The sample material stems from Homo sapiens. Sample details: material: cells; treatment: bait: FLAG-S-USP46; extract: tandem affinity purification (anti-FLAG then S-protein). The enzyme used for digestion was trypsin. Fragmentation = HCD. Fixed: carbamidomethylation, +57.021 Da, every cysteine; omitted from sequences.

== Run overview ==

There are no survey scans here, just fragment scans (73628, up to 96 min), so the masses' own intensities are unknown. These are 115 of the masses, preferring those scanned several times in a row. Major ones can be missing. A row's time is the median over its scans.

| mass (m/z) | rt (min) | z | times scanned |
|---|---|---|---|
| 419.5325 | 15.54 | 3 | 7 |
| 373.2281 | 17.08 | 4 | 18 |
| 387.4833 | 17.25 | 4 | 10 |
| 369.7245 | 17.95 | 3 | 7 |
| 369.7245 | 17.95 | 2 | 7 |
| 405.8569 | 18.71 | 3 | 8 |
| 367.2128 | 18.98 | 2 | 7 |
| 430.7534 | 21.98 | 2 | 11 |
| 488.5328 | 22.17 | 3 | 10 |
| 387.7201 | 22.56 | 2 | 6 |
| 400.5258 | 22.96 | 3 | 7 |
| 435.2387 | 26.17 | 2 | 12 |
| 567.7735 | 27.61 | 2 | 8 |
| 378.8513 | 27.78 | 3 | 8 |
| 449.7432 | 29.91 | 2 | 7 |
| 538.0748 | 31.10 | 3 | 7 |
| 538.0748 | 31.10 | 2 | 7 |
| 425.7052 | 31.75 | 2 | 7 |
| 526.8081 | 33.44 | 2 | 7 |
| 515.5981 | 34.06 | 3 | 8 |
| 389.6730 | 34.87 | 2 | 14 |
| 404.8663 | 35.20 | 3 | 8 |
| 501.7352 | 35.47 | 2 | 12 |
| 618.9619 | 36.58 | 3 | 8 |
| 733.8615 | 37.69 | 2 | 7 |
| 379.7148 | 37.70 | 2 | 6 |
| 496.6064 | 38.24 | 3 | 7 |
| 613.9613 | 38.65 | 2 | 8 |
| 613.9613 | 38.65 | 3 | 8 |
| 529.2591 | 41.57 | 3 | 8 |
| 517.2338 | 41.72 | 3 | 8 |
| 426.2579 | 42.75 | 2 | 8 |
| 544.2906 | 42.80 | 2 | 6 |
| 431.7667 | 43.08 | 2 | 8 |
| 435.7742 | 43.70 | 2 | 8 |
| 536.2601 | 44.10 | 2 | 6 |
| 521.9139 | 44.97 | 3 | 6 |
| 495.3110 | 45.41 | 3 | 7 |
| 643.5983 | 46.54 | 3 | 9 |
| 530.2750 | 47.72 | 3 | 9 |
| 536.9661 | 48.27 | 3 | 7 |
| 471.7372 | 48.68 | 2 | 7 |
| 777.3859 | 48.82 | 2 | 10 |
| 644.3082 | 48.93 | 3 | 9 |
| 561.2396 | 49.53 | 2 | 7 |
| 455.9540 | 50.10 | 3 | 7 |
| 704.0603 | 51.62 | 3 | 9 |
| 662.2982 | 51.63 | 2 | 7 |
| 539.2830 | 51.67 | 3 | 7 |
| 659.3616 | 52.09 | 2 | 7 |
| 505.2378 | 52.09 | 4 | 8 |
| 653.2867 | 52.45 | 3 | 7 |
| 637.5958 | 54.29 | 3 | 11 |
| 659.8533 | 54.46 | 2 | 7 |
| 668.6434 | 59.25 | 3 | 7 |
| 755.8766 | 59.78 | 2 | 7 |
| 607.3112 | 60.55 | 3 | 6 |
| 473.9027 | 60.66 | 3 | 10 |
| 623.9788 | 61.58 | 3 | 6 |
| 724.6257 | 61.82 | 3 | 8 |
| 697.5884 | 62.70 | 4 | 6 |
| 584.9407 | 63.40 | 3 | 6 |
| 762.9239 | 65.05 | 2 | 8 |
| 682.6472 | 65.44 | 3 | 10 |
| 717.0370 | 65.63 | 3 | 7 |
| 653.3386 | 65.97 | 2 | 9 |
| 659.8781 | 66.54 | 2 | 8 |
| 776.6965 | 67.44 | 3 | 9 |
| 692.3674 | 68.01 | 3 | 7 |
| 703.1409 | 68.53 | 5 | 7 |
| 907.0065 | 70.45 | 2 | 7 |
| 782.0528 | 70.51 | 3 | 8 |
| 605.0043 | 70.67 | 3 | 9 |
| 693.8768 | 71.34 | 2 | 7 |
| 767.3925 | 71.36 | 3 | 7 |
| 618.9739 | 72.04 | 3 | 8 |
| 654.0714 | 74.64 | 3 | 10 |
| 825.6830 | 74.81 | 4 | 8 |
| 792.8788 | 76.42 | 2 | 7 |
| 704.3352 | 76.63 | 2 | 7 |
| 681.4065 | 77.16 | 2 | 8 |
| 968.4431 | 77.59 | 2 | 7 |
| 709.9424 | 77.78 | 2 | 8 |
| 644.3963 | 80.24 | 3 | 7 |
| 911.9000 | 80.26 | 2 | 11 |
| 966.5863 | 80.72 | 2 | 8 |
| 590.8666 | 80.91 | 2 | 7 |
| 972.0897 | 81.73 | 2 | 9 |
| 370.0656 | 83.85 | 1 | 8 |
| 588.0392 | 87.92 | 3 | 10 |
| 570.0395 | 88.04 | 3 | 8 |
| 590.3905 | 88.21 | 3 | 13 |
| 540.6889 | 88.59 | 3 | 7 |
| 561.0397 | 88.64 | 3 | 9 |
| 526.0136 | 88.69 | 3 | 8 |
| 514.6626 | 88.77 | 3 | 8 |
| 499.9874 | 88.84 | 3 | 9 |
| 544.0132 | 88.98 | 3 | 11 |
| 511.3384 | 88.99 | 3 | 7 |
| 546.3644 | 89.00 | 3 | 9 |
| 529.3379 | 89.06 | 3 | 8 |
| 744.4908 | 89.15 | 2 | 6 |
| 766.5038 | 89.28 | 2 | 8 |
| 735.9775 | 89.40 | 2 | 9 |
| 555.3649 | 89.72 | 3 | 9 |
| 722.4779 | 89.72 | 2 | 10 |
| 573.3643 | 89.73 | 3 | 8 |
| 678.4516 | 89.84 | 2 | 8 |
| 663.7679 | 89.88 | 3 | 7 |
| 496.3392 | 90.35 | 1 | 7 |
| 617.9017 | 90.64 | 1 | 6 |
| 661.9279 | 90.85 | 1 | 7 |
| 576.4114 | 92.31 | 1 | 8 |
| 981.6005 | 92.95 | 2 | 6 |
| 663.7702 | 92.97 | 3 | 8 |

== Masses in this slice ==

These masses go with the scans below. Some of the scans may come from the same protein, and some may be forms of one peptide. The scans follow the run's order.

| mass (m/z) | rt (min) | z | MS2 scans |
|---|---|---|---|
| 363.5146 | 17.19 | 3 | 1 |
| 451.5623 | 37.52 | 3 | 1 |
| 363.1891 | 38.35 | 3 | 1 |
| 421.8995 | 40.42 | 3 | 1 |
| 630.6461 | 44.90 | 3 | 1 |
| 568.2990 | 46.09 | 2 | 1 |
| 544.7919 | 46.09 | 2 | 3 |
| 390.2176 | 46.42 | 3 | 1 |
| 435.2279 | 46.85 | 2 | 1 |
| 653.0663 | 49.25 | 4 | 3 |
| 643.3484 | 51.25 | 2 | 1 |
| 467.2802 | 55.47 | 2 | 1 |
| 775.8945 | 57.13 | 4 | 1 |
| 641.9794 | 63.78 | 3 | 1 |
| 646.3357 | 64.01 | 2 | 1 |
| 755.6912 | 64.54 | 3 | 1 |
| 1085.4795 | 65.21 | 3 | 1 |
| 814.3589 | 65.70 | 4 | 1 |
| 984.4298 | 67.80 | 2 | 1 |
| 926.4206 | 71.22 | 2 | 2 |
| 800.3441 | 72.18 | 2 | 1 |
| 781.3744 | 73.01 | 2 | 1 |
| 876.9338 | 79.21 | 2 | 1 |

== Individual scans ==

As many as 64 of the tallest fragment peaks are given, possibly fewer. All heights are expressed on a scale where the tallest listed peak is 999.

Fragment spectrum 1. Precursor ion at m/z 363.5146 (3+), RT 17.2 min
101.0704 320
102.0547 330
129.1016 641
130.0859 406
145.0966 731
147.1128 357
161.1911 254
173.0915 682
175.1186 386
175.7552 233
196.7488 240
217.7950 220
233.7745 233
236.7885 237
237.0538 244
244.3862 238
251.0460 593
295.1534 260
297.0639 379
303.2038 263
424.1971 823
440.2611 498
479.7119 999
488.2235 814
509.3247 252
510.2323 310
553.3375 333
Fragment matches: none
Best match: not identified

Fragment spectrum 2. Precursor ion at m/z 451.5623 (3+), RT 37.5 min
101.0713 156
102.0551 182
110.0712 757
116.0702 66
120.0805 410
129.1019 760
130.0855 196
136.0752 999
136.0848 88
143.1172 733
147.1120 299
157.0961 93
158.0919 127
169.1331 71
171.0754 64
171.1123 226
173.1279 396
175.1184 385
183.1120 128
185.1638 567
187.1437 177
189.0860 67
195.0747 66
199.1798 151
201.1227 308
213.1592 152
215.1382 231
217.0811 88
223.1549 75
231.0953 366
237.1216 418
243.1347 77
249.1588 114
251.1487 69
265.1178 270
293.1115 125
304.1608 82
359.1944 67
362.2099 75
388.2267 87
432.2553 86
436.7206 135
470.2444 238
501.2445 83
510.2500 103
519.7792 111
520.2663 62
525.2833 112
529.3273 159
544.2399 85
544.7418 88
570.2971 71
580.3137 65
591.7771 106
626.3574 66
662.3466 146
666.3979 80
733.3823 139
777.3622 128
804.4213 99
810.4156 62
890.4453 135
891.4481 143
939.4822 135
Fragment matches: immonium E at 102.0551 | immonium Y at 136.0752 | a2 at 143.1172 | y1-NH3 at 158.0919 | b2 at 171.1123 | y1 at 175.1184 | y2 at 304.1608 | internal TEK at 359.1944 | y3 at 432.2553 | y7-H2O 2+ at 436.7206 | y8-H2O 2+ at 501.2445 | y8 2+ at 510.2500 | y9 2+ at 591.7771 | y5 at 662.3466 | y6 at 777.3622 | y7 at 890.4453 | y7 isotope at 891.4481
Best match: AVYELDTEKER
Posterior probability: 0.99
Protein: E3 ubiquitin-protein ligase RNF113A (RNF113A, O15541)

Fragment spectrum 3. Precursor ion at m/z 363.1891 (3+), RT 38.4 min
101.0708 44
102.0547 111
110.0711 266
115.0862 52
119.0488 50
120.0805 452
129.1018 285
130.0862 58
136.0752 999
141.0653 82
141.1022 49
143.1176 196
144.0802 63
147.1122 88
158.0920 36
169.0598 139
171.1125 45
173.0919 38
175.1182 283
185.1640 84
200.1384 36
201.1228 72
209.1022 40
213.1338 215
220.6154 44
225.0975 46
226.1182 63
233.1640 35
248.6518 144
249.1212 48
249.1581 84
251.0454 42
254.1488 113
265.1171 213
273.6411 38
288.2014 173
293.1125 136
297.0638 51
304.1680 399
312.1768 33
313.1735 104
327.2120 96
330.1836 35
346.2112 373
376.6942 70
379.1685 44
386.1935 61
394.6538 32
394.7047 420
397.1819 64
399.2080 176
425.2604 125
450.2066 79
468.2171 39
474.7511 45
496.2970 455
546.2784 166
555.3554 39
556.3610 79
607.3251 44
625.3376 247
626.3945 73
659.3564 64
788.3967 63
Fragment matches: a1 at 102.0547 | immonium H at 110.0711 | immonium Y at 136.0752 | internal GI-CO at 143.1176 | y1-NH3 at 158.0920 | b2-H2O at 169.0598 | internal GI at 171.1125 | y1 at 175.1182 | internal AH at 209.1022 | y3 2+ at 213.1338 | y4 2+ at 248.6518 | internal YE-CO at 265.1171 | y2 at 288.2014 | internal YE at 293.1125 | y5-H2O 2+ at 304.1680 | y5 2+ at 313.1735 | y6-NH3 2+ at 386.1935 | y6 2+ at 394.7047 | y3 at 425.2604 | y4 at 496.2970 | y5-H2O at 607.3251 | y5 at 625.3376 | y6 at 788.3967
Best match: EGIYEAHIR
Posterior probability: 0.99
Protein: H(+)/Cl(-) exchange transporter 3 (CLCN3, P51790)

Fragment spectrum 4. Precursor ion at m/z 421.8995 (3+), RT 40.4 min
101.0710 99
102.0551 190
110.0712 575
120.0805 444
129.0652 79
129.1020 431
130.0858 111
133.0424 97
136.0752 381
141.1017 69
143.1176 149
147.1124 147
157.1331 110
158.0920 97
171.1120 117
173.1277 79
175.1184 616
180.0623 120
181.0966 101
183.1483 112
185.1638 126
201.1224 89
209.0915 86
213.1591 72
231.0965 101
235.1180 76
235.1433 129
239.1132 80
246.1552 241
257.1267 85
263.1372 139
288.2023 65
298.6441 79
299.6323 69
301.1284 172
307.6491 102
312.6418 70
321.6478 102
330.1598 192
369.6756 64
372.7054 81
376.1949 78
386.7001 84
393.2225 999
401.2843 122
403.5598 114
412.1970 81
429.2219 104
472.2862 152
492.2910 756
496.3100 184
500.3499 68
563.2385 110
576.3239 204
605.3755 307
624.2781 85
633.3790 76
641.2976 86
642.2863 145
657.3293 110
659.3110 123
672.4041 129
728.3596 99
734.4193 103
Fragment matches: immonium E at 102.0551 | immonium H at 110.0712 | immonium F at 120.0805 | immonium Y at 136.0752 | y1-NH3 at 158.0920 | y1 at 175.1184 | internal IV-CO at 185.1638 | internal IV at 213.1591 | internal TE at 231.0965 | internal HT at 239.1132 | y2 at 246.1552 | b4-NH3 2+ at 257.1267 | internal YH at 301.1284 | b5-NH3 2+ at 321.6478 | b5 2+ at 330.1598 | y3-NH3 at 376.1949 | b6 2+ at 386.7001 | y3 at 393.2225 | b3-NH3 at 412.1970 | b3 at 429.2219 | y4 at 492.2910 | y5 at 605.3755 | b5-H2O at 641.2976 | b5-NH3 at 642.2863 | b5 at 659.3110 | y6 at 734.4193
Best match: KYHTEIVFAR
Posterior probability: 0.99
Protein: Sodium/potassium-transporting ATPase subunit alpha-1 (ATP1A1, P05023)

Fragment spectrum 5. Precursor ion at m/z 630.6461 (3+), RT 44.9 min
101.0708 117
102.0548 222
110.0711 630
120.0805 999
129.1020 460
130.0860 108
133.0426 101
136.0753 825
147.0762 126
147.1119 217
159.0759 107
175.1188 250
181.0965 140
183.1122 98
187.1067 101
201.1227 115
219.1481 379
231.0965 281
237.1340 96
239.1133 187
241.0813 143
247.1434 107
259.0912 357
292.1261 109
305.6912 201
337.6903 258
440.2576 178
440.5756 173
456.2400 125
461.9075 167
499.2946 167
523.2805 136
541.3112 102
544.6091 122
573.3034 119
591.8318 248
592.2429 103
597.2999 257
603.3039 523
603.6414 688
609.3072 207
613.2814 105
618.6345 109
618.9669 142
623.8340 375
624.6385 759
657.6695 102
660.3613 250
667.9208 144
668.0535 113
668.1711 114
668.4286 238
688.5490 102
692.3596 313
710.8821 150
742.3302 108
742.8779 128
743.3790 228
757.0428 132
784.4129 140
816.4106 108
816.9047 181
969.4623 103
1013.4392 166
Fragment matches: a1 at 102.0548 | immonium H at 110.0711 | immonium F at 120.0805 | y1 at 175.1188 | a2 at 231.0965 | b2-H2O at 241.0813 | b2 at 259.0912 | y5-CH4SO 2+ at 305.6912 | y5 2+ at 337.6903 | y14 3+ at 544.6091 | y10 2+ at 573.3034 | y11-CH4SO 2+ at 591.8318 | parent-CH4SO 3+ at 609.3072 | y11 2+ at 623.8340 | parent-H2O 3+ at 624.6385 | y12-CH4SO 2+ at 660.3613 | y12 2+ at 692.3596 | y13-CH4SO 2+ at 710.8821 | y13 2+ at 742.8779 | y13 2+ isotope at 743.3790 | y14-CH4SO 2+ at 784.4129 | y14 2+ at 816.4106
Best match: EEFTHTTLAADVM[+15.9949]RPR
Posterior probability: 0.90
Protein: H(+)/Cl(-) exchange transporter 3 (CLCN3, P51790)

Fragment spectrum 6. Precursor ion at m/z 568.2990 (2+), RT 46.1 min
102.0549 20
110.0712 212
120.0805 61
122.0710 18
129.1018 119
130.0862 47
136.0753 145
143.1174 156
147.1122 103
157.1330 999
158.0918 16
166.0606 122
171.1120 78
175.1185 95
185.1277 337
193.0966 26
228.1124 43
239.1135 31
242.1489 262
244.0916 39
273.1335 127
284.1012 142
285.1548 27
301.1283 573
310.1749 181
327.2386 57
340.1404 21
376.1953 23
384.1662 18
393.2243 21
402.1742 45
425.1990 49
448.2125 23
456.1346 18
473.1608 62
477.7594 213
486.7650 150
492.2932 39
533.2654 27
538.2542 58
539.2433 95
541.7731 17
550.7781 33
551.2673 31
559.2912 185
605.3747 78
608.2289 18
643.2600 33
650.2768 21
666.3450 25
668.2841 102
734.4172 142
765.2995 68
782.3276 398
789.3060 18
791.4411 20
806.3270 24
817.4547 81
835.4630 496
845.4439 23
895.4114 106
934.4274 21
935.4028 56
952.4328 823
Relative to scan 4, this peptide measures about 128.09 Da lighter. Recurring here: that scan's y1, y3, y4, y5 and y6. Shifted by that mass: scan 4's b3 to 301.1283 (b2 here).
Fragment matches: immonium E at 102.0549 | immonium H at 110.0712 | immonium F at 120.0805 | immonium Y at 136.0753 | y1-NH3 at 158.0918 | y1 at 175.1185 | a2 at 273.1335 | b2 at 301.1283 | y3-NH3 at 376.1953 | b3-H2O at 384.1662 | y3 at 393.2243 | b3 at 402.1742 | y8-H2O 2+ at 477.7594 | y8 2+ at 486.7650 | y4 at 492.2932 | parent-H2O 2+ at 559.2912 | y5 at 605.3747 | y6 at 734.4172 | y7-H2O at 817.4547 | y7 at 835.4630
Best match: YHTEIVFAR
Posterior probability: 0.99
Protein: Sodium/potassium-transporting ATPase subunit alpha-1 (ATP1A1, P05023)
Apparently also in the isolation window: ALGLNENDYK/2 at m/z 568.78, with y1 at 147.1122 | b2 at 185.1277 | b3 at 242.1489 | y2 at 310.1749 | y3 at 425.1990 | y4 at 539.2433 | y5 at 668.2841 | y6 at 782.3276 | y7 at 895.4114 | y8 at 952.4328

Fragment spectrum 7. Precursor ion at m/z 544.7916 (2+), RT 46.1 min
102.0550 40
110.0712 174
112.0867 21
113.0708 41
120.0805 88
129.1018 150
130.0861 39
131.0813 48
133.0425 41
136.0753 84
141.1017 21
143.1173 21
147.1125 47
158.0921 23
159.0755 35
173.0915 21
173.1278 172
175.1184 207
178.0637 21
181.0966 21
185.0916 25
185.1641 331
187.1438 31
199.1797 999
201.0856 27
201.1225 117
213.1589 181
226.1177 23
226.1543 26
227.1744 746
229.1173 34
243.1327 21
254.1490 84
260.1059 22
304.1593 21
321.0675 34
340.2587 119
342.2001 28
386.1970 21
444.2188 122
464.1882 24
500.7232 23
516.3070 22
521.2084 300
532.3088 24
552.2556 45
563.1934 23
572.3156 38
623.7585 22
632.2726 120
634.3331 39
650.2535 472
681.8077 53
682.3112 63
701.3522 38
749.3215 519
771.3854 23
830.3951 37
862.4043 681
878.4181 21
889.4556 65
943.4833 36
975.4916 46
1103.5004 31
Fragment matches: immonium E at 102.0550 | immonium R-NH3 at 112.0867 | immonium C(cam) at 133.0425 | y1-NH3 at 158.0921 | y1 at 175.1184 | internal IV-CO at 185.1641 | a2 at 199.1797 | internal VE-CO at 201.1225 | internal IV at 213.1589 | b2 at 227.1744 | internal VE at 229.1173 | y2 at 304.1593 | b3 at 340.2587 | internal IVE at 342.2001 | y3 at 464.1882 | y4 at 521.2084 | y5 at 650.2535 | y6 at 749.3215 | y7 at 862.4043 | y8 at 975.4916
Best match: LIIVEGCQ[+0.9840]R
Posterior probability: 0.99
Protein: Sodium/potassium-transporting ATPase subunit alpha-1 (ATP1A1, P05023) (or a close relative)

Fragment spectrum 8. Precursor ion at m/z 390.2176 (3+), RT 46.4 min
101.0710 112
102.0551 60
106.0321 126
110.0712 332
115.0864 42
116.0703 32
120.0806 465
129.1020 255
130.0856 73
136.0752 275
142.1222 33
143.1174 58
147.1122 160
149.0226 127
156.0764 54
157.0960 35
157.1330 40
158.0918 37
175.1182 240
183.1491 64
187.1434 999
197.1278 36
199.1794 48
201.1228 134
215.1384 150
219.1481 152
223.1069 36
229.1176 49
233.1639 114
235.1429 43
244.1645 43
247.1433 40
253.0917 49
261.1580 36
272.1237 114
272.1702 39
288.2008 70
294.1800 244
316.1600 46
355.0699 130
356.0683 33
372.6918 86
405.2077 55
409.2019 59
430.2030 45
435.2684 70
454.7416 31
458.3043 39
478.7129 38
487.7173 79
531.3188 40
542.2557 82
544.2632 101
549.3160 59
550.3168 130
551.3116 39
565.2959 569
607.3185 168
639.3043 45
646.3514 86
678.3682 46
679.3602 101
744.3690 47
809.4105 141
Fragment matches: immonium E at 102.0551 | immonium F at 120.0806 | y1-H2O at 129.1020 | y1-NH3 at 130.0856 | immonium Y at 136.0752 | y1 at 147.1122 | a2 at 233.1639 | b2 at 261.1580 | y6 2+ at 405.2077 | y7 2+ at 454.7416 | y4 at 531.3188 | y5 at 646.3514 | y6 at 809.4105
Best match: IFVYDEVRK
Posterior probability: 0.85
Protein: Sodium/potassium-transporting ATPase subunit alpha-1 (ATP1A1, P05023)

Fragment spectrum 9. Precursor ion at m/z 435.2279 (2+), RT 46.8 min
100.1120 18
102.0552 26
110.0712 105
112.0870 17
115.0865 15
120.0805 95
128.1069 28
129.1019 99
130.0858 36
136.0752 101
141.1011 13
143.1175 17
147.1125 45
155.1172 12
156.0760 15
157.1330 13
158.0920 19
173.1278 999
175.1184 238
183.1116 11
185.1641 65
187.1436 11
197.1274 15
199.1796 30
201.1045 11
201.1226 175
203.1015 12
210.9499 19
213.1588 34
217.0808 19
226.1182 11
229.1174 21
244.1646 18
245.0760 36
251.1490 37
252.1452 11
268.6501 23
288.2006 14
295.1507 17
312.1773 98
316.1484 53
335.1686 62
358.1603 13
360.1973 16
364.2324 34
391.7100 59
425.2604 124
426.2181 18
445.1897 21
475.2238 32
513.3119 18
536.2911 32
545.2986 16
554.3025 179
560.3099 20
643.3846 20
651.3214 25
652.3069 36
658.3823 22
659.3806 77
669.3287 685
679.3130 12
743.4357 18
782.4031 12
Fragment matches: immonium E at 102.0552 | immonium H at 110.0712 | immonium R-NH3 at 112.0870 | y1-NH3 at 158.0920 | a2 at 173.1278 | y1 at 175.1184 | b2-H2O at 183.1116 | b2 at 201.1226 | internal DE-CO at 217.0808 | internal LD at 229.1174 | internal DE at 245.0760 | internal LH at 251.1490 | y4-H2O 2+ at 268.6501 | y2-NH3 at 295.1507 | y2 at 312.1773 | b3 at 316.1484 | y5 2+ at 335.1686 | internal LDE at 358.1603 | y6 2+ at 391.7100 | y3 at 425.2604 | parent-H2O 2+ at 426.2181 | b4 at 445.1897 | y4-H2O at 536.2911 | y4 at 554.3025 | y5-H2O at 651.3214 | y5-NH3 at 652.3069 | y5 at 669.3287
Best match: SLDELHR
Posterior probability: 0.99
Protein: Sodium/potassium-transporting ATPase subunit alpha-1 (ATP1A1, P05023) (or a close relative)

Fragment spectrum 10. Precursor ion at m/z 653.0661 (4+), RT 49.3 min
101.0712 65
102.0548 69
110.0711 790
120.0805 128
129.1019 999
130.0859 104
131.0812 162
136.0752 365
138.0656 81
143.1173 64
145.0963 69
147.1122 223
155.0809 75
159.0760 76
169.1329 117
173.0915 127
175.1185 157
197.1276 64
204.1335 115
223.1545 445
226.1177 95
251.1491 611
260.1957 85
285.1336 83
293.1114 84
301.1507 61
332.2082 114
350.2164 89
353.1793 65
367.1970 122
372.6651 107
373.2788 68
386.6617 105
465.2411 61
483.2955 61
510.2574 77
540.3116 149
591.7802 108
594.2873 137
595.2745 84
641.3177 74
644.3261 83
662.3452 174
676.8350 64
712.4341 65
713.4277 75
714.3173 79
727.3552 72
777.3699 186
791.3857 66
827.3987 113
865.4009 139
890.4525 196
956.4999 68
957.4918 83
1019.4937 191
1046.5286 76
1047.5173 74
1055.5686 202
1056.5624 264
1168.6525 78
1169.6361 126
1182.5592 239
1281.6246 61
Against scan 2, the neutral mass is about 1256.57 Da heavier. Recurring here: that scan's y1, y5, y6, y7, y8 2+ and y9 2+.
Fragment matches: immonium E at 102.0548 | a2 at 131.0812 | immonium Y at 136.0752 | b2 at 159.0760 | y1 at 175.1185 | internal GATA at 301.1507 | b4-NH3 at 367.1970 | b5 at 483.2955 | y8 2+ at 510.2574 | b6 at 540.3116 | y9 2+ at 591.7802 | y10 2+ at 641.3177 | y5-H2O at 644.3261 | y5 at 662.3452 | y11 2+ at 676.8350 | y12 2+ at 727.3552 | y6 at 777.3699 | y14 2+ at 791.3857 | y7 at 890.4525 | y8 at 1019.4937 | y9 at 1182.5592 | y10 at 1281.6246
Best match: SAKPVGPEDM[+15.9949]GATAVYELDTEKER
Posterior probability: 0.99
Protein: E3 ubiquitin-protein ligase RNF113A (RNF113A, O15541)

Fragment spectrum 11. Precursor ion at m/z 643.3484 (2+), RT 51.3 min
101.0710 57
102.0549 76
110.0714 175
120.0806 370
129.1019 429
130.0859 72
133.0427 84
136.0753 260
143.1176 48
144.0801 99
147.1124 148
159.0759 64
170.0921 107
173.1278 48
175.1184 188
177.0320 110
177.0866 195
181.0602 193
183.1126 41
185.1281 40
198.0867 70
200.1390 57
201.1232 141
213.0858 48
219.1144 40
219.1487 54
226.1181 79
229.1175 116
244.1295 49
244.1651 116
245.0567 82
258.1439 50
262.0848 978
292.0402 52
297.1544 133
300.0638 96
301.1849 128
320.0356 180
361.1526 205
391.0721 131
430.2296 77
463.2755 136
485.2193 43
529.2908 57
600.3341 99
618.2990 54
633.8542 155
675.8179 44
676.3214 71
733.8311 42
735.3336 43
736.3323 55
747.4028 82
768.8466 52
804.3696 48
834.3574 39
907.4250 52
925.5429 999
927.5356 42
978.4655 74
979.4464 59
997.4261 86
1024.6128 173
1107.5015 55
Fragment matches: none
Best match: unassigned

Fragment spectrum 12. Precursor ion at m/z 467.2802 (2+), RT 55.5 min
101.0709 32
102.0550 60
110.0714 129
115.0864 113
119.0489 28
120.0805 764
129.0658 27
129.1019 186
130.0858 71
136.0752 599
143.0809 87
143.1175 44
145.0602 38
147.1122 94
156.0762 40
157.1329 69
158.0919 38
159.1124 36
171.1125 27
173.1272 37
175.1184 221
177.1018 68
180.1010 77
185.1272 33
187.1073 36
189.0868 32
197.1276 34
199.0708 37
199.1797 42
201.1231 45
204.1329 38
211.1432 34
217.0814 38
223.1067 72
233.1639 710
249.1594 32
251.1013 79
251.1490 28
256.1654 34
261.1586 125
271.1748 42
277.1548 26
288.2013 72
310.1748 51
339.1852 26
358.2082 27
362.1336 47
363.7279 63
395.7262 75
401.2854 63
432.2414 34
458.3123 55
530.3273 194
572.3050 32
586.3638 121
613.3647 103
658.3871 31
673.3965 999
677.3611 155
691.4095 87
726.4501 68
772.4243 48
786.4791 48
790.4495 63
Fragment matches: internal GA-CO at 101.0709 | immonium F at 120.0805 | internal GA at 129.0658 | internal GI-CO at 143.1175 | internal SG at 145.0602 | y1-NH3 at 158.0919 | internal GI at 171.1125 | internal IS-CO at 173.1272 | y1 at 175.1184 | internal IS at 201.1231 | a2 at 233.1639 | b2 at 261.1586 | y2-NH3 at 271.1748 | y2 at 288.2013 | y3 at 401.2854 | y6 at 586.3638 | y7 at 673.3965 | y8 at 786.4791
Best match: FISGAGILR
Posterior probability: 0.99
Protein: Tropomodulin-1 (TMOD1, P28289)

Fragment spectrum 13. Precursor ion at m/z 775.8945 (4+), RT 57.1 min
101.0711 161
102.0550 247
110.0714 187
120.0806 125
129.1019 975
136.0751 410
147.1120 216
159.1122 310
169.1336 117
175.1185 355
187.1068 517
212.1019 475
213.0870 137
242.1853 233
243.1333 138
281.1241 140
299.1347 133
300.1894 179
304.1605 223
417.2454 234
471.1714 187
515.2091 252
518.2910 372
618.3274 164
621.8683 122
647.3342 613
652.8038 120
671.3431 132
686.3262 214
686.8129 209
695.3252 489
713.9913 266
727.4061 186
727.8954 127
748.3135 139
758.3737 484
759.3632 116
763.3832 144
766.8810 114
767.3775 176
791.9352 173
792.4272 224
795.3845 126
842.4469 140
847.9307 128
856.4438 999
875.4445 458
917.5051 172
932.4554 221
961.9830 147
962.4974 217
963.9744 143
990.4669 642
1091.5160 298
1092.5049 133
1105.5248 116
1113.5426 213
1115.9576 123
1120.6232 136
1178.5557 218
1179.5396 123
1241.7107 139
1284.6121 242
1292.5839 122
Fragment matches: immonium Q at 101.0711 | immonium E at 102.0550 | immonium Y at 136.0751 | a2 at 159.1122 | y1 at 175.1185 | b2 at 187.1068 | internal PN at 212.1019 | internal PD at 213.0870 | internal IK at 242.1853 | internal LE at 243.1333 | internal PNS-H2O at 281.1241 | internal PNS at 299.1347 | b3 at 300.1894 | y2 at 304.1605 | y3 at 417.2454 | internal PDEE at 471.1714 | internal PNSTD at 515.2091 | y4 at 518.2910 | y5 at 647.3342 | y12-H2O 2+ at 686.3262 | y12-NH3 2+ at 686.8129 | y12 2+ at 695.3252 | b13 2+ at 727.4061 | y6-H2O at 758.3737 | b14 2+ at 791.9352 | b15-NH3 2+ at 847.9307 | b15 2+ at 856.4438 | y7 at 875.4445 | b8 at 917.5051 | b17 2+ at 961.9830 | y8 at 990.4669 | y9 at 1091.5160 | y19 2+ at 1092.5049 | b20 2+ at 1113.5426 | y10 at 1178.5557 | b11 at 1241.7107 | y11 at 1292.5839
Best match: SVIKPTQYKPVPDEEPNSTDVEETLER
Posterior probability: 0.90
Protein: Tropomodulin-1 (TMOD1, P28289)

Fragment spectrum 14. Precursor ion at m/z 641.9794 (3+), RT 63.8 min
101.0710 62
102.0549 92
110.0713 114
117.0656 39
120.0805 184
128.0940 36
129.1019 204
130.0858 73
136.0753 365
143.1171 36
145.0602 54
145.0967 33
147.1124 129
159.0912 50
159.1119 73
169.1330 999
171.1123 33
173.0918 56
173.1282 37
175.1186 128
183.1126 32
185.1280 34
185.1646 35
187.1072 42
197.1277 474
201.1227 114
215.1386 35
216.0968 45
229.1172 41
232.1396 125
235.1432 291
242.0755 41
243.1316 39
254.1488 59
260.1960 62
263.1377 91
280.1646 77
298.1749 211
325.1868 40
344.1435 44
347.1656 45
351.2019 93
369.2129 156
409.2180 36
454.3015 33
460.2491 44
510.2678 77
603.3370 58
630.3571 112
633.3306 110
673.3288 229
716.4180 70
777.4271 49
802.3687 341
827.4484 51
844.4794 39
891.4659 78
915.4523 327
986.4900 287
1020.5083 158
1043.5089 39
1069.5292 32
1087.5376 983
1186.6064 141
Fragment matches: immonium Q at 101.0710 | immonium E at 102.0549 | a2 at 117.0656 | y1-H2O at 129.1019 | y1-NH3 at 130.0858 | b2 at 145.0602 | y1 at 147.1124 | b3-H2O at 242.0755 | y2 at 260.1960 | y5 at 603.3370 | y6 at 716.4180 | y7-NH3 at 827.4484 | y7 at 844.4794
Best match: GSDLKDM[+15.9949]TSEQLDDILK
Posterior probability: 0.90
Protein: Sodium/potassium-transporting ATPase subunit alpha-1 (ATP1A1, P05023)

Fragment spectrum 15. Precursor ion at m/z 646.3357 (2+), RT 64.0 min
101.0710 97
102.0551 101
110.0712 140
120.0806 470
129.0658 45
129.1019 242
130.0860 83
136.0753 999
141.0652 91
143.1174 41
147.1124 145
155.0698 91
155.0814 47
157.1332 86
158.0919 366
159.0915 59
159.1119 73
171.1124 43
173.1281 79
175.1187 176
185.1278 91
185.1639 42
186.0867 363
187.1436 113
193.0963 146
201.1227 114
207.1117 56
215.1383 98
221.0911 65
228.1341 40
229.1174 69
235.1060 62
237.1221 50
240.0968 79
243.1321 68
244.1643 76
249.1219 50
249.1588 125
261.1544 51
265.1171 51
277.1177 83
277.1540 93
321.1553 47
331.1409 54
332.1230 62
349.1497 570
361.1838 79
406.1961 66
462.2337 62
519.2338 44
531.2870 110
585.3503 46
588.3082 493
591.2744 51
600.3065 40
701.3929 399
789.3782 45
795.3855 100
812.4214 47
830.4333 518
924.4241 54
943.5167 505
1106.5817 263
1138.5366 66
Fragment matches: immonium E at 102.0551 | immonium Y at 136.0753 | internal LG-CO at 143.1174 | a2 at 158.0919 | internal LG at 171.1124 | y1 at 175.1187 | b2 at 186.0867 | internal AY-CO at 207.1117 | internal LE-CO at 215.1383 | internal LGG at 228.1341 | internal AY at 235.1060 | internal LE at 243.1321 | internal YL-CO at 249.1588 | internal YL at 277.1540 | a3 at 321.1553 | b3-H2O at 331.1409 | b3-NH3 at 332.1230 | b3 at 349.1497 | y3 at 361.1838 | internal YLE at 406.1961 | b4 at 462.2337 | y5 at 531.2870 | y6 at 588.3082 | b5 at 591.2744 | y7 at 701.3929 | y8-H2O at 812.4214 | y8 at 830.4333 | y9 at 943.5167 | y10 at 1106.5817
Best match: NAYLELGGLGER
Posterior probability: 0.99
Protein: Sodium/potassium-transporting ATPase subunit alpha-1 (ATP1A1, P05023) (or a close relative)

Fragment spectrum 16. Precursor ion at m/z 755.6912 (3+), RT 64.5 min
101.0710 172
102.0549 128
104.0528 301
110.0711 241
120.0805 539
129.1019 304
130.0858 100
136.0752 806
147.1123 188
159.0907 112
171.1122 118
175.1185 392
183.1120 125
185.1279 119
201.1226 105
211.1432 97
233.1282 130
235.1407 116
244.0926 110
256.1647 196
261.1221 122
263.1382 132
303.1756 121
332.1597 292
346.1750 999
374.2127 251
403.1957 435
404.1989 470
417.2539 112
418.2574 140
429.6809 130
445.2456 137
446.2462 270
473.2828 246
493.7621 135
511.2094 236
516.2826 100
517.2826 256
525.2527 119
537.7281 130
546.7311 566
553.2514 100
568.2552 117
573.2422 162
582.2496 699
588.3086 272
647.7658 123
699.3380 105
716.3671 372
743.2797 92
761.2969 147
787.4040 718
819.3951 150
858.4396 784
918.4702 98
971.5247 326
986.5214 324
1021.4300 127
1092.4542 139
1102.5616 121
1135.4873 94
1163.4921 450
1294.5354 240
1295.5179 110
Fragment matches: immonium Q at 101.0710 | immonium E at 102.0549 | immonium M at 104.0528 | immonium Y at 136.0752 | internal VA at 171.1122 | y1 at 175.1185 | internal LA at 185.1279 | internal PY-CO at 233.1282 | internal QD at 244.0926 | internal LAA at 256.1647 | internal PY at 261.1221 | y2 at 303.1756 | internal PYA at 332.1597 | y3 at 374.2127 | internal PYAA at 403.1957 | b8 2+ at 429.6809 | y4 at 473.2828 | b9 2+ at 511.2094 | b10-H2O 2+ at 537.7281 | b10 2+ at 546.7311 | b11-H2O 2+ at 573.2422 | b11 2+ at 582.2496 | y5 at 588.3086 | b12 2+ at 647.7658 | y6-NH3 at 699.3380 | y6 at 716.3671 | b7 at 761.2969 | y7 at 787.4040 | y8 at 858.4396 | y9 at 971.5247 | b10 at 1092.4542 | y10 at 1102.5616 | b11 at 1163.4921 | b12 at 1294.5354
Best match: ADRDESSPYAAMLAAQDVAQR
Posterior probability: 0.99
Protein: Small ribosomal subunit protein uS11 (RPS14, P62263)

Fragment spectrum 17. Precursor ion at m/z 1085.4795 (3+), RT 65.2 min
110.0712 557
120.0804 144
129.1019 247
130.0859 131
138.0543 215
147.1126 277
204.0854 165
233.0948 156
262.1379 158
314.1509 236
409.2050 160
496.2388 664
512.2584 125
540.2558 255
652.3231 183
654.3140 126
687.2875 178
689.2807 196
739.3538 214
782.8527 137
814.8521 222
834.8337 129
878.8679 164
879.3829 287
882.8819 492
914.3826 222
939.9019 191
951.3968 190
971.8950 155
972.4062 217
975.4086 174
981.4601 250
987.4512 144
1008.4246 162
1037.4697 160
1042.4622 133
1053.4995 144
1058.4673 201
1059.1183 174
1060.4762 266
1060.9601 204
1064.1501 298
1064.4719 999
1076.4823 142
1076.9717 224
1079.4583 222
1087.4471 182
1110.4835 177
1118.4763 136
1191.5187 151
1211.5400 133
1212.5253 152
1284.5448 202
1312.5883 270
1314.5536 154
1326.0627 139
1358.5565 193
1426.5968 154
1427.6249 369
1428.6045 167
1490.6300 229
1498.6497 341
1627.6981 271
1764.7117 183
Fragment matches: immonium H at 110.0712 | immonium F at 120.0804 | y1-H2O at 129.1019 | y1-NH3 at 130.0859 | y1 at 147.1126 | b2 at 233.0948 | y2 at 262.1379 | b3-H2O at 314.1509 | y3 at 409.2050 | y4 at 496.2388 | a5 at 512.2584 | b5 at 540.2558 | y6 at 652.3231 | b6 at 687.2875 | b11 2+ at 689.2807 | y7 at 739.3538 | b14 2+ at 878.8679 | y16 2+ at 882.8819 | b15 2+ at 914.3826 | b16 2+ at 971.8950 | y9 at 981.4601 | y19 2+ at 1060.4762 | parent-H2O 3+ at 1079.4583 | y10 at 1110.4835 | y21 2+ at 1191.5187 | y11 at 1211.5400 | y22 2+ at 1284.5448 | y12 at 1312.5883 | y24 2+ at 1426.5968 | y13 at 1427.6249 | b12 at 1490.6300 | y14 at 1498.6497 | b13 at 1627.6981
Best match: MTVAHM[+15.9949]WFDNQIHEADTTENQSGVSFDK
Posterior probability: 0.99
Protein: Sodium/potassium-transporting ATPase subunit alpha-1 (ATP1A1, P05023)

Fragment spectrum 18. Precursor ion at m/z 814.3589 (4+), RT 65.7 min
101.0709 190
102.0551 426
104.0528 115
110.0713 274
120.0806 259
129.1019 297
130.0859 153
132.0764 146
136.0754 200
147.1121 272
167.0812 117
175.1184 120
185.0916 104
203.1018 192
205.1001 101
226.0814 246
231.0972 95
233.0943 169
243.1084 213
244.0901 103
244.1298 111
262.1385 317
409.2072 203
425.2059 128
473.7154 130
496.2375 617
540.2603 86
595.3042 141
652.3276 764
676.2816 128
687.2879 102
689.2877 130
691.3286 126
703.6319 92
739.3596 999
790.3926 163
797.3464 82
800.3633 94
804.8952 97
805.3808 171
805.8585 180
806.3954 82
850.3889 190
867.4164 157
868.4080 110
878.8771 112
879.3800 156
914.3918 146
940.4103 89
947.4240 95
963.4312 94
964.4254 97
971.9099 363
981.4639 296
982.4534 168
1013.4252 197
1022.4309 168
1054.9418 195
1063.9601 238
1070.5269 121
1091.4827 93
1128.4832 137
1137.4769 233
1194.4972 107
The same neutral mass as scan 17, at another charge and at about the same time. Recurring here: that scan's b16 2+, y1, y2, y3, y4, y6, y7 and y9.
Fragment matches: immonium Q at 101.0709 | immonium E at 102.0551 | immonium M at 104.0528 | immonium H at 110.0713 | immonium F at 120.0806 | y1-H2O at 129.1019 | y1-NH3 at 130.0859 | y1 at 147.1121 | internal TT-H2O at 185.0916 | internal TT at 203.1018 | a2 at 205.1001 | internal EN-H2O at 226.0814 | internal TE at 231.0972 | b2 at 233.0943 | internal NQ at 243.1084 | internal EN at 244.0901 | y2-H2O at 244.1298 | y2 at 262.1385 | y3 at 409.2072 | y8-H2O 2+ at 425.2059 | y4 at 496.2375 | b5 at 540.2603 | y5 at 595.3042 | y6 at 652.3276 | b6 at 687.2879 | b11 2+ at 689.2877 | y7 at 739.3596 | y8-NH3 at 850.3889 | y8 at 867.4164 | b14 2+ at 878.8771 | b14 2+ isotope at 879.3800 | b15 2+ at 914.3918 | y9-NH3 at 964.4254 | b16 2+ at 971.9099 | y9 at 981.4639 | b17-H2O 2+ at 1013.4252 | b17 2+ at 1022.4309 | b18-H2O 2+ at 1063.9601 | b19-H2O 2+ at 1128.4832 | b19 2+ at 1137.4769 | b20 2+ at 1194.4972
Best match: MTVAHM[+15.9949]WFDNQIHEADTTENQSGVSFDK
Posterior probability: 0.98
Protein: Sodium/potassium-transporting ATPase subunit alpha-1 (ATP1A1, P05023)

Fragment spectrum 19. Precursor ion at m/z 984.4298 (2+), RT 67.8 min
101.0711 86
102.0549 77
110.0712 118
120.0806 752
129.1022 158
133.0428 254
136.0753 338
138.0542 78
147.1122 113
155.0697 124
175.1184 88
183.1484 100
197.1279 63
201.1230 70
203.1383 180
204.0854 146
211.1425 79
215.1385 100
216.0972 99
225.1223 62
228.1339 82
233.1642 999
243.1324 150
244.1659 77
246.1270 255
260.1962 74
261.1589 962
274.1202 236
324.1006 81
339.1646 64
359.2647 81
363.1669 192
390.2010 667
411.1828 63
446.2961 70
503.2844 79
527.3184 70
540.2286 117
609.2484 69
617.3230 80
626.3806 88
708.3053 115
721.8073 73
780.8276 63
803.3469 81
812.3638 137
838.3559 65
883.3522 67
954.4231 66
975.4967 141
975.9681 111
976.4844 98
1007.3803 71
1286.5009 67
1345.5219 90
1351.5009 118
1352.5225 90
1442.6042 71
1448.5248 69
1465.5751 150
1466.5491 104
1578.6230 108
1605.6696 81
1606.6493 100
Fragment matches: immonium Q at 101.0711 | immonium E at 102.0549 | immonium H at 110.0712 | immonium F at 120.0806 | immonium C(cam) at 133.0428 | immonium Y at 136.0753 | y2 at 203.1383 | internal LE-CO at 215.1385 | internal LE-H2O at 225.1223 | internal LN at 228.1339 | a2 at 233.1642 | internal LE at 243.1324 | internal CL-CO at 246.1270 | b2 at 261.1589 | internal CL at 274.1202 | internal YC at 324.1006 | y3 at 363.1669 | b3 at 390.2010 | b4 at 503.2844 | b5 at 617.3230 | b12 2+ at 721.8073 | y13-H2O 2+ at 780.8276 | b13 2+ at 803.3469 | b14 2+ at 883.3522 | y8 at 1007.3803 | y11 at 1351.5009 | b12 at 1442.6042 | y12-NH3 at 1448.5248 | y12 at 1465.5751 | y13 at 1578.6230 | b13 at 1605.6696
Best match: FLELNSEQNHDDYCLA
Posterior probability: 0.99
Protein: Disintegrin and metalloproteinase domain-containing protein 10 (ADAM10, O14672)

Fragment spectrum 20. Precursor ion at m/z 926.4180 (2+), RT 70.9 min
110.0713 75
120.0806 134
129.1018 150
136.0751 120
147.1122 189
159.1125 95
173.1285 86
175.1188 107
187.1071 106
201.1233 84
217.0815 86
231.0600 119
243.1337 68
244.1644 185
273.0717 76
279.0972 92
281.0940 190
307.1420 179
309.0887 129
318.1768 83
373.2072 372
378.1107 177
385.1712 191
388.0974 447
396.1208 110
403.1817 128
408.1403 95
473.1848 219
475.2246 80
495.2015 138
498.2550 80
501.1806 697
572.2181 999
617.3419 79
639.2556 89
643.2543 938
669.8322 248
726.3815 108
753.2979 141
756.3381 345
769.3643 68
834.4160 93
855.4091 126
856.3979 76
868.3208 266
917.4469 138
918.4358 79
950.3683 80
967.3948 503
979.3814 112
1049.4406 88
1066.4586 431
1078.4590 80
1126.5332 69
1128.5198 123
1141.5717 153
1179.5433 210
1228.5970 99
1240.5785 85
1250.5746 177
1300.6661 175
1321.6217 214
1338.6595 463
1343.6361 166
Fragment matches: y1-H2O at 129.1018 | y1 at 147.1122 | b2 at 273.0717 | y2 at 307.1420 | b3 at 388.0974 | y4 at 495.2015 | y6 at 639.2556 | y7 at 753.2979 | y8 at 868.3208
Best match: [+42.0106]-DDDTAVLVIDNGSGMCK
Posterior probability: 0.80
Could also be: [+42.0106]-DDDTAVLIVDNGSGMCK (0.05)
Protein: POTE ankyrin domain family member E (POTEE, Q6S8J3) (or a close relative), if the peptide is right

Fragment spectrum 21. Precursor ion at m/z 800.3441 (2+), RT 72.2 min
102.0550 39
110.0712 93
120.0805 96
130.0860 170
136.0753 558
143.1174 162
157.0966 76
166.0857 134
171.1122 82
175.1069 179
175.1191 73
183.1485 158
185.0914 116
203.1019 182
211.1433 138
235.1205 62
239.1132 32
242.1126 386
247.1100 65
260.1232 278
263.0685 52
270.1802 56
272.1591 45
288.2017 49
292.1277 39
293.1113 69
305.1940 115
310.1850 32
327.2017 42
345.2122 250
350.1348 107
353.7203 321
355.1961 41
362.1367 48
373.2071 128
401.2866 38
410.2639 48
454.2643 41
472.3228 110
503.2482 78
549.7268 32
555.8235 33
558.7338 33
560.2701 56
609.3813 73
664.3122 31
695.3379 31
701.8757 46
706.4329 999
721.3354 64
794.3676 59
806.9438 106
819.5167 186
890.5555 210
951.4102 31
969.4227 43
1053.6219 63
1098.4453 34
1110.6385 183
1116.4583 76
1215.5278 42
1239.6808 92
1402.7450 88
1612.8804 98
Fragment matches: none
Best match: none found
Seems to contain ions of: TTGIVM[+15.9949]DSGDGVTHTVPIYEGYALPHAILR/4 at m/z 800.66, with y1 at 175.1191 | b2 at 203.1019 | b3 at 260.1232 | y2 at 288.2017 | b4 at 373.2071 | y3 at 401.2866 | y4 at 472.3228 | y5 at 609.3813 | y6 at 706.4329 | y7 at 819.5167 | y8 at 890.5555 | y9 at 1053.6219 | y10 at 1110.6385 | y11 at 1239.6808 | y12 at 1402.7450 | y14 at 1612.8804

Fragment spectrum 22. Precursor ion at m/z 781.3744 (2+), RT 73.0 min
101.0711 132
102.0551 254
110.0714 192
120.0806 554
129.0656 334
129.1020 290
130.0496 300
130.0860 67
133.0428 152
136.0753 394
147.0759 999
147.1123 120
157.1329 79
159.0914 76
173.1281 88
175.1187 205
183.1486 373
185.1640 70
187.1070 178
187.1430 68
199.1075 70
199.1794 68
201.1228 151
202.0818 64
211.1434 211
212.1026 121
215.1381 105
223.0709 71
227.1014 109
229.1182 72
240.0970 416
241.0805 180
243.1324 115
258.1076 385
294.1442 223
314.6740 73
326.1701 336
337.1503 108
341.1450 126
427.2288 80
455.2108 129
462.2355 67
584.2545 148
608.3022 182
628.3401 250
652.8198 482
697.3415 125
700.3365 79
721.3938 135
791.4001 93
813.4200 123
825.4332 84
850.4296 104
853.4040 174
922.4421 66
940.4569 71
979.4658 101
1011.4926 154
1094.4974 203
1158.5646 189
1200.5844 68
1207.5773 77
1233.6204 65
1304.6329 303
Fragment matches: immonium Q at 101.0711 | a1 at 102.0551 | immonium F at 120.0806 | y1-H2O at 129.0656 | y1-NH3 at 130.0496 | y1 at 147.0759 | internal PL-CO at 183.1486 | internal LD-CO at 201.1228 | internal PL at 211.1434 | internal EL-CO at 215.1381 | internal LD at 229.1182 | b2-H2O at 240.0970 | b2-NH3 at 241.0805 | internal EL at 243.1324 | b2 at 258.1076 | y2 at 294.1442 | internal PLD at 326.1701 | b3-H2O at 337.1503 | internal PLDE at 455.2108 | internal KDAF at 462.2355 | internal PLDEE at 584.2545 | y5 at 608.3022 | y11 2+ at 652.8198 | internal PLDEEL at 697.3415 | y7 at 850.4296 | y8 at 979.4658 | y9 at 1094.4974 | y10 at 1207.5773 | y11 at 1304.6329
Best match: EQPLDEELKDAFQ
Posterior probability: 0.99
Protein: Sodium/potassium-transporting ATPase subunit alpha-1 (ATP1A1, P05023)

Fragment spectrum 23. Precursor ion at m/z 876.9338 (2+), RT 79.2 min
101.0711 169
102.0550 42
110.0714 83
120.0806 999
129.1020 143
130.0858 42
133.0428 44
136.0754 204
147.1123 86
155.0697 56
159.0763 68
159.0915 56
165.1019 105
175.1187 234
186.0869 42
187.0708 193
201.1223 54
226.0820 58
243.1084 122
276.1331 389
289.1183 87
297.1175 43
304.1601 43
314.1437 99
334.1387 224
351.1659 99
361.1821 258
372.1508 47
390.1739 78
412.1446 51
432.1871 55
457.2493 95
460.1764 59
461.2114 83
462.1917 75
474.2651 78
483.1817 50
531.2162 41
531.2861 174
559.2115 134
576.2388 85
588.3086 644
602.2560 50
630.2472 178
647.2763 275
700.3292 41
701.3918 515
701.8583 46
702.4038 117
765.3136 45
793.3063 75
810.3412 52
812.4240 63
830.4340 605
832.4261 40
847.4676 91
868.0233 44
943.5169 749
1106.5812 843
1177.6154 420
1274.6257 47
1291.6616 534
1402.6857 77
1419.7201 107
Relative to scan 15, the neutral mass is about 461.20 Da heavier. The peaks in common include scan 15's y1, y3, y5, y6, y7, y8, y9 and y10. Shifted by that mass: that scan's b2 to 647.2763 (b6 here), b3 to 810.3412 (b7 here).
Fragment matches: immonium Q at 101.0711 | immonium E at 102.0550 | immonium F at 120.0806 | immonium Y at 136.0754 | a2 at 159.0763 | y1 at 175.1187 | internal NA at 186.0869 | b2 at 187.0708 | internal QN at 243.1084 | internal FQ at 276.1331 | y2 at 304.1601 | internal QNA at 314.1437 | b3 at 334.1387 | y3 at 361.1821 | internal FQN at 390.1739 | internal AFQN at 461.2114 | y4 at 474.2651 | y5 at 531.2861 | b5-NH3 at 559.2115 | b5 at 576.2388 | y6 at 588.3086 | b6-NH3 at 630.2472 | b6 at 647.2763 | y7 at 701.3918 | b7-NH3 at 793.3063 | b7 at 810.3412 | y8-H2O at 812.4240 | y8 at 830.4340 | y9 at 943.5169 | y10 at 1106.5812 | y11 at 1177.6154 | y12-NH3 at 1274.6257 | y12 at 1291.6616 | y13-NH3 at 1402.6857 | y13 at 1419.7201
Best match: DAFQNAYLELGGLGER
Posterior probability: 0.99
Protein: Sodium/potassium-transporting ATPase subunit alpha-1 (ATP1A1, P05023)

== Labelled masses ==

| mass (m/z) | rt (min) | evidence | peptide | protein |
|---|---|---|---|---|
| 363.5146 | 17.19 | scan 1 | unlabelled | - |
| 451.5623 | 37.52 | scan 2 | AVYELDTEKER | RNF113A |
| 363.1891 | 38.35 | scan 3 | EGIYEAHIR | CLCN3 |
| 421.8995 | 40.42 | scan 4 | KYHTEIVFAR | ATP1A1 |
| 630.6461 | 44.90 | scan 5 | EEFTHTTLAADVM[+15.9949]RPR | CLCN3 |
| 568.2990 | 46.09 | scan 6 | YHTEIVFAR | ATP1A1 |
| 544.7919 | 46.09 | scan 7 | LIIVEGCQ[+0.9840]R | ATP1A1 (or a close relative) |
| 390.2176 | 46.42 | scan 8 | IFVYDEVRK | ATP1A1 |
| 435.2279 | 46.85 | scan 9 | SLDELHR | ATP1A1 (or a close relative) |
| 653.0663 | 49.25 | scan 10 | SAKPVGPEDM[+15.9949]GATAVYELDTEKER | RNF113A |
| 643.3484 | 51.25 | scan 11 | unlabelled | - |
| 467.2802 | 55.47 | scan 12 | FISGAGILR | TMOD1 |
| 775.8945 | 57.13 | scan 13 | SVIKPTQYKPVPDEEPNSTDVEETLER | TMOD1 |
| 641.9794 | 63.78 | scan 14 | GSDLKDM[+15.9949]TSEQLDDILK | ATP1A1 |
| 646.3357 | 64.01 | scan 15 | NAYLELGGLGER | ATP1A1 (or a close relative) |
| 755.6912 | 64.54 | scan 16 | ADRDESSPYAAMLAAQDVAQR | RPS14 |
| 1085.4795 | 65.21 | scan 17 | MTVAHM[+15.9949]WFDNQIHEADTTENQSGVSFDK | ATP1A1 |
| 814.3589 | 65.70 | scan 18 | MTVAHM[+15.9949]WFDNQIHEADTTENQSGVSFDK | ATP1A1 |
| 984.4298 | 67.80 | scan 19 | FLELNSEQNHDDYCLA | ADAM10 |
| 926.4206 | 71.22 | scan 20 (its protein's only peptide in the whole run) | [+42.0106]-DDDTAVLVIDNGSGMCK (uncertain) | POTEE (or a close relative), if the peptide is right (rests on one peptide) |
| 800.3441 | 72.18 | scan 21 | unlabelled | - |
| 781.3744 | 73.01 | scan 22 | EQPLDEELKDAFQ | ATP1A1 |
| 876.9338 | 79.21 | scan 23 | DAFQNAYLELGGLGER | ATP1A1 |

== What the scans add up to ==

- Scans 2 and 10: 2 peptides of E3 ubiquitin-protein ligase RNF113A (RNF113A, O15541). These scans cover residues 105-128 of its 343 residues.
- Scans 3 and 5: 2 peptides of H(+)/Cl(-) exchange transporter 3 (CLCN3, P51790). These scans cover residues 627-635 and 646-661 of its 818 residues.
- Scans 4, 6, 7, 8, 9, 14, 15, 17, 18, 22 and 23: 10 peptides of Sodium/potassium-transporting ATPase subunit alpha-1 (ATP1A1, P05023). These scans cover residues 47-53, 386-413, 527-551, 667-692, 699-707 and 998-1006 of its 1023 residues. 3 of the peptides could also come from a close relative.
- Scans 12 and 13: 2 peptides of Tropomodulin-1 (TMOD1, P28289). These scans cover residues 163-189 and 263-271 of its 359 residues.